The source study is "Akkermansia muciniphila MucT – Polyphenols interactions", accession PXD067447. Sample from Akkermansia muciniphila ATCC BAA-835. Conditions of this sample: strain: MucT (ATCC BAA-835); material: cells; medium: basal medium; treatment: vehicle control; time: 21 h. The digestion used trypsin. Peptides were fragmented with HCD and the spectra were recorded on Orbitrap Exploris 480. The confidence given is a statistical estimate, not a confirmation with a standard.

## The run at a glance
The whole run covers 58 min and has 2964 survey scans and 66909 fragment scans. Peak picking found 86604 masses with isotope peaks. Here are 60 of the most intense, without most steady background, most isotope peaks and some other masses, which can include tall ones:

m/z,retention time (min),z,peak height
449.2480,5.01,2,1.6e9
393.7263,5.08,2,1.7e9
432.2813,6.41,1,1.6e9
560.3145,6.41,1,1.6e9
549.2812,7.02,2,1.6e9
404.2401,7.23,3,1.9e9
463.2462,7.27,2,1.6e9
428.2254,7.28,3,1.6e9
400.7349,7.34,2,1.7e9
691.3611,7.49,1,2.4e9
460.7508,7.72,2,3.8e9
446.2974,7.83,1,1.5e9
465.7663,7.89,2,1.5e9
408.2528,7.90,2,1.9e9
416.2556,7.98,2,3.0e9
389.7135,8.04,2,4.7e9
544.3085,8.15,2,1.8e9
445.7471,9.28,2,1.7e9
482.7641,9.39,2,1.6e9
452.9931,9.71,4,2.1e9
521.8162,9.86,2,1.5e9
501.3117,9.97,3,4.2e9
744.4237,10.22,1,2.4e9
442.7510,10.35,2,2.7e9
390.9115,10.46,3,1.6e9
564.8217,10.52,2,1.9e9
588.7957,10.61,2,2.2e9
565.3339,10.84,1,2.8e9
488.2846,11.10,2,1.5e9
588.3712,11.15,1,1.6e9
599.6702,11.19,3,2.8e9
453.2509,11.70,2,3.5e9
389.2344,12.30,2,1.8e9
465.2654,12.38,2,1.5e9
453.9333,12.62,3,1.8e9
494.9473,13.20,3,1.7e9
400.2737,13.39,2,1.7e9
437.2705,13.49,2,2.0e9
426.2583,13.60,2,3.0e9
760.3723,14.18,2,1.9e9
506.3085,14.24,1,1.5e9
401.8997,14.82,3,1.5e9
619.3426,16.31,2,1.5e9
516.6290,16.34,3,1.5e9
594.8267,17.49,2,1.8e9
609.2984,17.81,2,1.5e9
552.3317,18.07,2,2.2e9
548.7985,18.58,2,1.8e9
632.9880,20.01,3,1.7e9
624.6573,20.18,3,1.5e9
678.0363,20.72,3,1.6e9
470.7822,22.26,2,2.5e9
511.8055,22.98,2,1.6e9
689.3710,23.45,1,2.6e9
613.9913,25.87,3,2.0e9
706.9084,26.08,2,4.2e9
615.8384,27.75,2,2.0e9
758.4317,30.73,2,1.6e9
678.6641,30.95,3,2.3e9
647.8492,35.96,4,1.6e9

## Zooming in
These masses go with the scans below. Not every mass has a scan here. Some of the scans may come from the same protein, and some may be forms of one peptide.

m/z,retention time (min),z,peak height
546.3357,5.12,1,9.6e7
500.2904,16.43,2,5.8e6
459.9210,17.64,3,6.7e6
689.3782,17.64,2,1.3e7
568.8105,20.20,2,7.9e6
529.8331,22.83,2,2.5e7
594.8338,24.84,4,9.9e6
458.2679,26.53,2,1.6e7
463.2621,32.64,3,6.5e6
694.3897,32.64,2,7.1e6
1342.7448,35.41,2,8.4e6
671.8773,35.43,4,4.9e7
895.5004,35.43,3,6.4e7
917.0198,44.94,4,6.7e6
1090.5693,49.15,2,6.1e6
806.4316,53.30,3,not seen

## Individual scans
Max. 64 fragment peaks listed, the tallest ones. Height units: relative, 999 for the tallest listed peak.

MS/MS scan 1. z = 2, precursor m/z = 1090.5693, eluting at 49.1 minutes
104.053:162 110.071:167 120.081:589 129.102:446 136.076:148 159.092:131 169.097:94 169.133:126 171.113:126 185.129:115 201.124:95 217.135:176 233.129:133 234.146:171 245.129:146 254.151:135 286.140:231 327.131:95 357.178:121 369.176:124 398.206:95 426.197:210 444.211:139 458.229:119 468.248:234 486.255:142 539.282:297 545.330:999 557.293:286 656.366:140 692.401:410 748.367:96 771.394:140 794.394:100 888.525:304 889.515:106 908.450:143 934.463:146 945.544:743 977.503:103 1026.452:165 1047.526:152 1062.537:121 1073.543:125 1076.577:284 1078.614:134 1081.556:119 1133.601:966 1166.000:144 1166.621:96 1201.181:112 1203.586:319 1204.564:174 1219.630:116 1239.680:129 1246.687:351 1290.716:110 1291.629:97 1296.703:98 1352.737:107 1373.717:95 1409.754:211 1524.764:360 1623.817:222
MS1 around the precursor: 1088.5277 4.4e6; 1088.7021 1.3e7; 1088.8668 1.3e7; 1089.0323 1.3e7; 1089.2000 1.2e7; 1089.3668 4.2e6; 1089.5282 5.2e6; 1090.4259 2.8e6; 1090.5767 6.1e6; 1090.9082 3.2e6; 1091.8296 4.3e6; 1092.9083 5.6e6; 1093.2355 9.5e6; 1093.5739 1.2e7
First choice: AVDASLVDYLGMGPVFPTISK, 0.99
Source protein: Thiamine-phosphate synthase (thiE, B2UP54)
Explained peaks: imm(M) 104.053 | imm(F) 120.081 | y1-H2O 129.102 | imm(Y) 136.076 | b2 171.113 | int(SL) 201.124 | int(FP-CO) 217.135 | y2 234.146 | int(FP) 245.129 | int(GPV) 254.151 | b3 286.140 | b4 357.178 | b5-H2O 426.197 | b5 444.211 | b6-H2O 539.282 | y5 545.330 | b6 557.293 | b7 656.366 | y6 692.401 | b8 771.394 | y8 888.525 | b9 934.463 | y9 945.544 | b10 1047.526 | y10 1076.577 | parent-H2O²⁺ 1081.556 | y11 1133.601 | y12 1246.687 | y13 1409.754 | y14 1524.764

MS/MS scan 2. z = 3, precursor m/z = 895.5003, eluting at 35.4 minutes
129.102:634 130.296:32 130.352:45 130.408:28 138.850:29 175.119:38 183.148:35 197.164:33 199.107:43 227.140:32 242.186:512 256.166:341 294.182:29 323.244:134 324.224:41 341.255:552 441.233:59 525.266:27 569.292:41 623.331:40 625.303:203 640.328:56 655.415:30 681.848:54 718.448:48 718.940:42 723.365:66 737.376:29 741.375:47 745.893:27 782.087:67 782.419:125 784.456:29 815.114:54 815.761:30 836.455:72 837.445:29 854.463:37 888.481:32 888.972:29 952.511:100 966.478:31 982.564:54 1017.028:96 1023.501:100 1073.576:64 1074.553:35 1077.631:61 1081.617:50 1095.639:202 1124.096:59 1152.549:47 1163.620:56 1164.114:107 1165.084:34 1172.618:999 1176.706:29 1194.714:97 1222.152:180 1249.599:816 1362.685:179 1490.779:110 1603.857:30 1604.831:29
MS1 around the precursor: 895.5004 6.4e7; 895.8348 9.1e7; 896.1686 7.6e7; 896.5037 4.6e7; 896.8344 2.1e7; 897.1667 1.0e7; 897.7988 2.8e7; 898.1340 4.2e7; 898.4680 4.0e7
First choice: LKVPTLEGAATIKLPEGTQNGMIFR, 0.99
Source protein: Chaperone protein DnaJ (dnaJ, B2UL09)
Explained peaks: y1 175.119 | int(PT) 199.107 | b2 242.186 | b3-H2O 323.244 | b3-NH3 324.224 | b3 341.255 | int(PTLE) 441.233 | int(PTLEGA) 569.292 | y5 623.331 | y11²⁺ 625.303 | y12²⁺ 681.848 | b14²⁺ 718.448 | y6 737.376 | y13²⁺ 745.893 | y22³⁺ 782.087 | y22³⁺ 13C 782.419 | y16²⁺ 888.481 | y18²⁺ 952.511 | y8 966.478 | y19²⁺ 1017.028 | y9 1023.501 | y20²⁺ 1073.576 | b11 1081.617 | y21²⁺ 1124.096 | y10 1152.549 | y22-H2O²⁺ 1163.620 | y22-NH3²⁺ 1164.114 | y22²⁺ 1172.618 | b12-H2O 1176.706 | b12 1194.714 | y23²⁺ 1222.152 | y11 1249.599 | y12 1362.685 | y13 1490.779 | y14 1603.857

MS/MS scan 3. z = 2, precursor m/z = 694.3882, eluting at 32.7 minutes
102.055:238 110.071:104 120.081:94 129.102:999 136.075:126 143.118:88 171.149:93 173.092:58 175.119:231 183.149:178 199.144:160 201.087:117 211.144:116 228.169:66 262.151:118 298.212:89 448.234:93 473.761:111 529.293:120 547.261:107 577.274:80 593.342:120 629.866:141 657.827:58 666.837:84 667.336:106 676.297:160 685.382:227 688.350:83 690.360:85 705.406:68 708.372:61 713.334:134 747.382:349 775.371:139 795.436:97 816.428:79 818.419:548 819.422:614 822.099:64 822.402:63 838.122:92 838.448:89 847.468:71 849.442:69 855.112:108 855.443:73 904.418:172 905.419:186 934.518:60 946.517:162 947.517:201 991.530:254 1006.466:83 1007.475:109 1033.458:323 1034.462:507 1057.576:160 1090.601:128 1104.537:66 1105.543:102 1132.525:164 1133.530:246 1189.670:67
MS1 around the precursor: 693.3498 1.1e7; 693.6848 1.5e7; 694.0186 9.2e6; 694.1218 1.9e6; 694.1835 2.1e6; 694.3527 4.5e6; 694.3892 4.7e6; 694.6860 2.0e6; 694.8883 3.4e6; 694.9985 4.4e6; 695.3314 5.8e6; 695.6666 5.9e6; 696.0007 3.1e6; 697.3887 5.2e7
First choice: EALPIRDFLASR, 0.99
Source protein: Thiamine-phosphate synthase (thiE, B2UP54)
Explained peaks: a1 102.055 | imm(F) 120.081 | a2 173.092 | y1 175.119 | b2 201.087 | y2 262.151 | y9-NH3²⁺ 529.293 | y5 593.342 | y11²⁺ 629.866 | parent-H2O²⁺ 685.382 | y6-H2O 690.360 | y6 708.372 | b7 795.436 | y9-NH3 1057.576
Likely also present: RFQDEVEEVKAGLECGIR [z=3] - y4 448.234 | b4 547.261 | y5 577.274 | y7 747.382 | b6 775.371 | y8 818.419 | b7 904.418 | y9 946.517 | b8 1033.458 | b9 1132.525

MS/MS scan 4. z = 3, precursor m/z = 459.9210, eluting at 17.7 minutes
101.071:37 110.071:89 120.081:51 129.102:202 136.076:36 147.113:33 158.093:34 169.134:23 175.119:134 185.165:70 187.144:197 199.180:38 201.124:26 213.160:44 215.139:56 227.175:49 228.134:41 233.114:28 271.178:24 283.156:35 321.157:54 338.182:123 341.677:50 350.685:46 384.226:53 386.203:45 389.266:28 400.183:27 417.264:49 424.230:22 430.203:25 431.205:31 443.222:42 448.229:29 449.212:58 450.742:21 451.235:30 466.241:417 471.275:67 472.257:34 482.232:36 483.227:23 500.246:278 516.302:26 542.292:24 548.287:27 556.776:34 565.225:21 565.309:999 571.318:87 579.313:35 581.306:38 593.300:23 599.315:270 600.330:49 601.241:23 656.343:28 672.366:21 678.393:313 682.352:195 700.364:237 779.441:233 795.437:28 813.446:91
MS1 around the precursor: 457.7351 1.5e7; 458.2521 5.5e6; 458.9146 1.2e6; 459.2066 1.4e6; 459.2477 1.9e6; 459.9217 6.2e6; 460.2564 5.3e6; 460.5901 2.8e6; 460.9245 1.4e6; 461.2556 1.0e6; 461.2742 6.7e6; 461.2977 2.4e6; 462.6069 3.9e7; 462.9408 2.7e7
First choice: KAADGGVTIVQYR, 0.99
Source protein: Thiamine-phosphate synthase (thiE, B2UP54)
Explained peaks: imm(Q) 101.071 | imm(Y) 136.076 | y1-NH3 158.093 | y1 175.119 | int(IV-CO) 185.165 | int(TI-CO) 187.144 | int(VT) 201.124 | int(IV) 213.160 | int(TI) 215.139 | int(VQ) 228.134 | b3 271.178 | y4²⁺ 283.156 | y2-NH3 321.157 | y2 338.182 | b8-H2O²⁺ 341.677 | b8²⁺ 350.685 | b4 386.203 | b5 443.222 | y3-H2O 448.229 | y3-NH3 449.212 | y3 466.241 | b6-H2O 482.232 | b6 500.246 | y4-NH3 548.287 | y4 565.309 | a7 571.318 | b7-H2O 581.306 | b7 599.315 | a8 672.366 | y5 678.393 | b8-H2O 682.352 | b8 700.364 | y6 779.441 | b9-H2O 795.437 | b9 813.446

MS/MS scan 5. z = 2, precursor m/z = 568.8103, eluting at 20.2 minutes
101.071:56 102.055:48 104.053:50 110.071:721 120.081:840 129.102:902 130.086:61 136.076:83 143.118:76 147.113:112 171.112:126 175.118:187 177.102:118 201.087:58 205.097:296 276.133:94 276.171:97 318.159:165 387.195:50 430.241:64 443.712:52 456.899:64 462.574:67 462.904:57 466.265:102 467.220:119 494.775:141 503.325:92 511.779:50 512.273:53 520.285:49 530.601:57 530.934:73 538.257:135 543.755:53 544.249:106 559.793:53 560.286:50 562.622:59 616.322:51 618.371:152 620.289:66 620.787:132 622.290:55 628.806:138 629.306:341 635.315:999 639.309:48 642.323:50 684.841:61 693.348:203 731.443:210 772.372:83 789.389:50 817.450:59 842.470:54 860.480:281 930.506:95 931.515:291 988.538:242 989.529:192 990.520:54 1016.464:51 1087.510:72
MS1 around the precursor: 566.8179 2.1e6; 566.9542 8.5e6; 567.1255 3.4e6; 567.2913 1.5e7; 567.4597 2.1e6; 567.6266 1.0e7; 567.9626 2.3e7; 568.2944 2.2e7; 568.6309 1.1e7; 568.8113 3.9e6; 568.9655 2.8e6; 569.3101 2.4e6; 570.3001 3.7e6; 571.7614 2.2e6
First choice: FGAELDRLSK picked at isotope +1, 0.99
Source protein: Magnesium transport protein CorA (Amuc_1204, B2URE4)
Explained peaks: imm(E) 102.055 | imm(F) 120.081 | y1-H2O 129.102 | y1-NH3 130.086 | y1 147.113 | a2 177.102 | b2 205.097 | b3 276.133 | y8²⁺ 466.265 | y9²⁺ 494.775 | y4 503.325 | parent-NH3²⁺ 559.793 | y6 731.443 | b7-NH3 772.372 | b7 789.389 | y7-H2O 842.470 | y7 860.480 | y8 931.515 | y9 988.538

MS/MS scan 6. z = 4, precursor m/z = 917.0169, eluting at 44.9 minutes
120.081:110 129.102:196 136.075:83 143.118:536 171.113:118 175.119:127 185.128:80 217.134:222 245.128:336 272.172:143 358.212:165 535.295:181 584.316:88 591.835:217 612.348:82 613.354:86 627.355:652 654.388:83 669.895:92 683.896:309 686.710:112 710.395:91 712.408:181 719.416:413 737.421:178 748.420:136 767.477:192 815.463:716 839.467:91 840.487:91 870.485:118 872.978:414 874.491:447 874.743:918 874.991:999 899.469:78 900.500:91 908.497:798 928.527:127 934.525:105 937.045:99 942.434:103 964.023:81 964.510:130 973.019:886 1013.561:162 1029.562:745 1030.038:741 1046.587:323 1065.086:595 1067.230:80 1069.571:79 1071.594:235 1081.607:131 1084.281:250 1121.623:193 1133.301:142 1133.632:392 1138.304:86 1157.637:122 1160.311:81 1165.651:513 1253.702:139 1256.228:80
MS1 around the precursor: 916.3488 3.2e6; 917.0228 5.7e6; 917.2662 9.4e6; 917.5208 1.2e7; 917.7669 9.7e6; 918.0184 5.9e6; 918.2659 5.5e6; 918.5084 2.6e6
First choice: GIPFIVNNRIDLALALEADGVHIGQRDLPVPSVR, 0.99
Source protein: Thiamine-phosphate synthase (thiE, B2UP54)
Explained peaks: imm(F) 120.081 | a2 143.118 | b2 171.113 | y1 175.119 | int(LA) 185.128 | int(PF-CO) 217.134 | int(PF) 245.128 | int(IPF) 358.212 | y11²⁺ 612.348 | y6 654.388 | y19³⁺ 686.710 | y20³⁺ 710.395 | b13²⁺ 712.408 | y13²⁺ 737.421 | y7 767.477 | y15²⁺ 815.463 | y16²⁺ 872.978 | y32⁴⁺ 874.491 | y32⁴⁺ 13C 874.743 | y32⁴⁺ 13C2 874.991 | y17²⁺ 908.497 | b26³⁺ 928.527 | y18-H2O²⁺ 964.023 | y18-NH3²⁺ 964.510 | y18²⁺ 973.019 | y28³⁺ 1013.561 | y19²⁺ 1029.562 | y29³⁺ 1046.587 | y20²⁺ 1065.086 | y30³⁺ 1084.281 | y21²⁺ 1121.623 | y31³⁺ 1133.301 | y31³⁺ 13C 1133.632 | y32³⁺ 1165.651

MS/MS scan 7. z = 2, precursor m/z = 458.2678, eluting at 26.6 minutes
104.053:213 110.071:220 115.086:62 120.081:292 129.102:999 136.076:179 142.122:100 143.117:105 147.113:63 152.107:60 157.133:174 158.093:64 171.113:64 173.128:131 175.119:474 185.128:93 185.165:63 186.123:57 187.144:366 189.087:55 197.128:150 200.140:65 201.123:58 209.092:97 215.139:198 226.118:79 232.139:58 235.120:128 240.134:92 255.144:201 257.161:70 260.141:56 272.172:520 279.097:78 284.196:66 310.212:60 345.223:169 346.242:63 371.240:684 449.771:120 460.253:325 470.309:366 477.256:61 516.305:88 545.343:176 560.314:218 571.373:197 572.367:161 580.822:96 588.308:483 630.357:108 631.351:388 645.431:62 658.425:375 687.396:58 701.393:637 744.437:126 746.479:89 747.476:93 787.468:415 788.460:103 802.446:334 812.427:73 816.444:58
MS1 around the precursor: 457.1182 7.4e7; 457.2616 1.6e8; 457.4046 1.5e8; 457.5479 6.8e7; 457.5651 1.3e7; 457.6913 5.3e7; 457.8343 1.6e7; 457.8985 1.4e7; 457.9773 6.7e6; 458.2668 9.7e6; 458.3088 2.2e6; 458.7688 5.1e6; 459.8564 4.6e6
First choice: LTLQDLGR, 0.99
Source protein: Magnesium transport protein CorA (Amuc_1204, B2URE4)
Explained peaks: y1-NH3 158.093 | y1 175.119 | a2 187.144 | b2-H2O 197.128 | b2 215.139 | y2 232.139 | b3-H2O 310.212 | y3 345.223 | y4 460.253 | y5 588.308 | y6 701.393 | y7 802.446

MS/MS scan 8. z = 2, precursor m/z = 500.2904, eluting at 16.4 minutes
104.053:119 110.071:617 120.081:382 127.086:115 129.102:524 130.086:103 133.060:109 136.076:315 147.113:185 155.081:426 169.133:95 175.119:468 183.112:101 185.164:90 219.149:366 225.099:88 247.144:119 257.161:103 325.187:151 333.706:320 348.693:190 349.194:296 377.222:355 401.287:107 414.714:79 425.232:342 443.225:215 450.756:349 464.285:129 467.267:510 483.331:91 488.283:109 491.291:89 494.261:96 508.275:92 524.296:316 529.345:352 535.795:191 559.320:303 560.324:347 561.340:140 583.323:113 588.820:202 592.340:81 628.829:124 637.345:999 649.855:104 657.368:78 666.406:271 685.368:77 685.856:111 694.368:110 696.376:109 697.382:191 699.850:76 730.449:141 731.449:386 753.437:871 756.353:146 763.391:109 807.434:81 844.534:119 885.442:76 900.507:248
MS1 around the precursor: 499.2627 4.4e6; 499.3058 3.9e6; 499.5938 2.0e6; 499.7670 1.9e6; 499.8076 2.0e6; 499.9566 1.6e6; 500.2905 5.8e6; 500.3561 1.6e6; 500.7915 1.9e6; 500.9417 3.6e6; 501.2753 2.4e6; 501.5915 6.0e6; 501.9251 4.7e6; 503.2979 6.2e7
First choice: VFSHQLLR, 0.99
Source protein: Magnesium transport protein CorA (Amuc_1204, B2URE4)
Explained peaks: imm(H) 110.071 | imm(F) 120.081 | y1 175.119 | a2 219.149 | b2 247.144 | y5²⁺ 333.706 | y6²⁺ 377.222 | y3 401.287 | y7²⁺ 450.756 | y4 529.345 | y5 666.406 | b6-H2O 694.368 | y6 753.437 | y7 900.507

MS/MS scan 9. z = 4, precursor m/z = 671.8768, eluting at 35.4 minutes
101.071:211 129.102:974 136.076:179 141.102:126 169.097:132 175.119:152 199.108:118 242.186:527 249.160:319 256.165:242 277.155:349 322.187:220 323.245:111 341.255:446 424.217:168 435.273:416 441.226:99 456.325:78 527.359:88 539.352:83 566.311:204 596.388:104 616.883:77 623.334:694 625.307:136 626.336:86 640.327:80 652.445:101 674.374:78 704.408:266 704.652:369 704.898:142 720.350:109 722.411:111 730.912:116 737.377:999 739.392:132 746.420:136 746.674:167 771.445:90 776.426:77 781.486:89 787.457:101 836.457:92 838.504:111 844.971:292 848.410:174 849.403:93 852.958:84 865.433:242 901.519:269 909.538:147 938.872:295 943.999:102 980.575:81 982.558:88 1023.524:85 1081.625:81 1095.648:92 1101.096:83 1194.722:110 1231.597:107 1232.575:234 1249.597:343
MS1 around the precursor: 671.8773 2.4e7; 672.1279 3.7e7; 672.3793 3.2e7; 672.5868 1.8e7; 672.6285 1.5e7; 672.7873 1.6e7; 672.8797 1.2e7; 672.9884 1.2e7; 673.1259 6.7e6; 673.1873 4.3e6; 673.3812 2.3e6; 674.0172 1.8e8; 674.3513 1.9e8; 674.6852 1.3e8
The same neutral mass as scan 2, in a different charge state and at about the same time. The peaks in common include that scan's b3, b11, b12, y1, y5, y6, y11 and y11²⁺.
First choice: LKVPTLEGAATIKLPEGTQNGMIFR, 0.98
Source protein: Chaperone protein DnaJ (dnaJ, B2UL09)
Explained peaks: imm(Q) 101.071 | y1 175.119 | int(PT) 199.108 | b2 242.186 | y2 322.187 | b3-H2O 323.245 | b3 341.255 | y3 435.273 | b5 539.352 | y4 566.311 | y5 623.334 | y11²⁺ 625.307 | b6 652.445 | y6-NH3 720.350 | y6 737.377 | b7 781.486 | b8 838.504 | y7-NH3 848.410 | y15²⁺ 852.958 | y7 865.433 | b18-H2O²⁺ 901.519 | b9 909.538 | y18-NH3²⁺ 943.999 | b10 980.575 | b11 1081.625 | b12 1194.722 | y11-H2O 1231.597 | y11-NH3 1232.575 | y11 1249.597

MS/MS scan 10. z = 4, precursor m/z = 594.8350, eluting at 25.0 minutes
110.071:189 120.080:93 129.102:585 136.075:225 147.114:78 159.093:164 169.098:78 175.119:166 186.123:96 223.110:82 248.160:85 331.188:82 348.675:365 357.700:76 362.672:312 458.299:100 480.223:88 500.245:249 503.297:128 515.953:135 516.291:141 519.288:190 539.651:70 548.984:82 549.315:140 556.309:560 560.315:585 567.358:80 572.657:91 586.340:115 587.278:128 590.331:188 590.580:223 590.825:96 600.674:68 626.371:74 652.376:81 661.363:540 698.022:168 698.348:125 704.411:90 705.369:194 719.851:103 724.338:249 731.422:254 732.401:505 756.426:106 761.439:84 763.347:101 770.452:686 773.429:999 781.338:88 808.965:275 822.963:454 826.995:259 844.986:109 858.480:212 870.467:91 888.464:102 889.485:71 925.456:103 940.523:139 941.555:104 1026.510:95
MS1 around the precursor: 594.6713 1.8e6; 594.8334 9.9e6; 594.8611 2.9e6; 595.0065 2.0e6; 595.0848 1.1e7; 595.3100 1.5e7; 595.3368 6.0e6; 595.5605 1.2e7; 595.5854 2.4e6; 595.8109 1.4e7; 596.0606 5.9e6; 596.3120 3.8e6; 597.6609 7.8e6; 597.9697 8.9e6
First choice: VREDSHITIRIPAGVATGSQLR, 0.90
Source protein: Chaperone protein DnaJ (dnaJ, B2UL09)
Explained peaks: imm(H) 110.071 | b2-NH3²⁺ 120.080 | int(PA) 169.098 | y1 175.119 | y6²⁺ 331.188 | y7-H2O²⁺ 357.700 | b6²⁺ 362.672 | b4 500.245 | y4 503.297 | b14³⁺ 515.953 | b14³⁺ 13C 516.291 | b15³⁺ 548.984 | b15³⁺ 13C 549.315 | y5 560.315 | b16³⁺ 572.657 | b5 587.278 | parent-H2O⁴⁺ 590.331 | parent-NH3⁴⁺ 590.580 | y6 661.363 | b6 724.338 | y7 732.401 | y15-H2O²⁺ 761.439 | y15²⁺ 770.452 | b14²⁺ 773.429 | b15²⁺ 822.963 | y16²⁺ 826.995 | b16²⁺ 858.480

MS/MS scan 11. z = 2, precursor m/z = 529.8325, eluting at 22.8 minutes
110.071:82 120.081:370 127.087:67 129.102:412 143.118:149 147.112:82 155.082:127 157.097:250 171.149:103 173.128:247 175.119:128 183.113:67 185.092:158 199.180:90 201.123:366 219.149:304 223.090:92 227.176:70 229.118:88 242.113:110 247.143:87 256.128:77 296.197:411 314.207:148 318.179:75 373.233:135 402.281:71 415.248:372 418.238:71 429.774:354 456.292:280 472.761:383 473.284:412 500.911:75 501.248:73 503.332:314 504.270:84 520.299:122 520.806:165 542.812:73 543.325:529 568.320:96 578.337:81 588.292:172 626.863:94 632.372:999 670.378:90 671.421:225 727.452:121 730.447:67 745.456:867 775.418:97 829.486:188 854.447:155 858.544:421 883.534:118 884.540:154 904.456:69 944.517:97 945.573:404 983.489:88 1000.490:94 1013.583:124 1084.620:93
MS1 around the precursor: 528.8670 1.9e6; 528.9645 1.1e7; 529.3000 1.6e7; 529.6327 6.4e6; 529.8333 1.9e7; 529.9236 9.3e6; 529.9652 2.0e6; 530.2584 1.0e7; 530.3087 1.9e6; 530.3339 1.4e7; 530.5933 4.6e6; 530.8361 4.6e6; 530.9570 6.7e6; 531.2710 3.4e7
First choice: LSLLETVRK, 0.99
Source protein: Thiamine-phosphate synthase (thiE, B2UP54)
Explained peaks: y1-H2O 129.102 | y1 147.112 | a2 173.128 | b2-H2O 183.113 | int(LL-CO) 199.180 | b2 201.123 | int(LL) 227.176 | b3-H2O 296.197 | b3 314.207 | y6²⁺ 373.233 | y3 402.281 | y7²⁺ 429.774 | y8²⁺ 473.284 | y4 503.332 | y5 632.372 | y6-H2O 727.452 | y6 745.456 | y7 858.544 | y8 945.573
Likely also present: SPGICFESAQHLNGK [z=3] - b2 185.092 | b3 242.113 | y3 318.179 | y5 568.320 | y8 854.447 | y9 983.489

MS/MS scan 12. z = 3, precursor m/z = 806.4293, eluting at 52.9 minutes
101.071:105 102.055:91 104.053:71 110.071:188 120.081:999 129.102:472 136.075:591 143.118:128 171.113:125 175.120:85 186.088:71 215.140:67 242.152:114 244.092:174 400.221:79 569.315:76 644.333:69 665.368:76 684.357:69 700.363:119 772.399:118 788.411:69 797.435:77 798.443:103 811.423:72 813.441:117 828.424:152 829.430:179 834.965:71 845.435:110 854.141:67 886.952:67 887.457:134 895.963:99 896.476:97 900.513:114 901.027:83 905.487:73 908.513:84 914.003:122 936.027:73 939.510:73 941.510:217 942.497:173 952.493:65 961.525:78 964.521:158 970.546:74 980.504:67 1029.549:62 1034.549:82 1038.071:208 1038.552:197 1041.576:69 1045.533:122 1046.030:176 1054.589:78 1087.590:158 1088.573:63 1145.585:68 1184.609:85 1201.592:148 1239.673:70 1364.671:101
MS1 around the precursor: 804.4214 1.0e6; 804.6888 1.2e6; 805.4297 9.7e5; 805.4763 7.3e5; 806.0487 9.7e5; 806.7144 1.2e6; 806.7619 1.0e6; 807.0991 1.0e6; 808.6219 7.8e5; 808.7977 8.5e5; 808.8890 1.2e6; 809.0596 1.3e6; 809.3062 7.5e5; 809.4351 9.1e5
First choice: DQVFTGLLETIVDRQADVLER, 0.90
Source protein: Magnesium transport protein CorA (Amuc_1204, B2URE4)
Explained peaks: imm(Q) 101.071 | imm(E) 102.055 | imm(F) 120.081 | y1 175.120 | b2 244.092 | y3-NH3 400.221 | y6-H2O 684.357 | y13²⁺ 772.399 | y16-NH3²⁺ 905.487 | y16²⁺ 914.003 | y17²⁺ 964.521 | y18-NH3²⁺ 1029.549 | y18²⁺ 1038.071 | y19²⁺ 1087.590

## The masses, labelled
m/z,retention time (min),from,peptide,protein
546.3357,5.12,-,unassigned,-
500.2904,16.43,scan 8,VFSHQLLR,Magnesium transport protein CorA (B2URE4)
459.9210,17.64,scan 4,KAADGGVTIVQYR,thiE
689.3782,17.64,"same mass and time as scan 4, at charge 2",KAADGGVTIVQYR,thiE
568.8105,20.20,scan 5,FGAELDRLSK picked at isotope +1,Magnesium transport protein CorA (B2URE4)
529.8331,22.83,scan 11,LSLLETVRK,thiE
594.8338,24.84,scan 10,VREDSHITIRIPAGVATGSQLR,dnaJ
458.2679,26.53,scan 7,LTLQDLGR,Magnesium transport protein CorA (B2URE4)
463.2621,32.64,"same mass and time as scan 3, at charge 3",EALPIRDFLASR,thiE
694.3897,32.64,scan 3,EALPIRDFLASR,thiE
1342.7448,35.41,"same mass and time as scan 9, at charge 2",LKVPTLEGAATIKLPEGTQNGMIFR,dnaJ
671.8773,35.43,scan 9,LKVPTLEGAATIKLPEGTQNGMIFR,dnaJ
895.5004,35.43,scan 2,LKVPTLEGAATIKLPEGTQNGMIFR,dnaJ
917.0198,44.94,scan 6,GIPFIVNNRIDLALALEADGVHIGQRDLPVPSVR,thiE
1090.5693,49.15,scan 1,AVDASLVDYLGMGPVFPTISK,thiE
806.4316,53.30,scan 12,DQVFTGLLETIVDRQADVLER,Magnesium transport protein CorA (B2URE4)

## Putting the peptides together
- Scans 1, 3, 4, 6 and 11: 5 peptides of Thiamine-phosphate synthase (thiE, B2UP54). These scans cover residues 20-40, 52-97 and 118-138 of its 204 residues.
- Scans 2, 9 and 10: 2 peptides of Chaperone protein DnaJ (dnaJ, B2UL09). These scans cover residues 220-241 and 294-318 of its 385 residues.
- Scans 5, 7, 8 and 12: 4 peptides of Magnesium transport protein CorA (Amuc_1204, B2URE4). These scans cover residues 116-123, 130-160 and 184-191 of its 330 residues.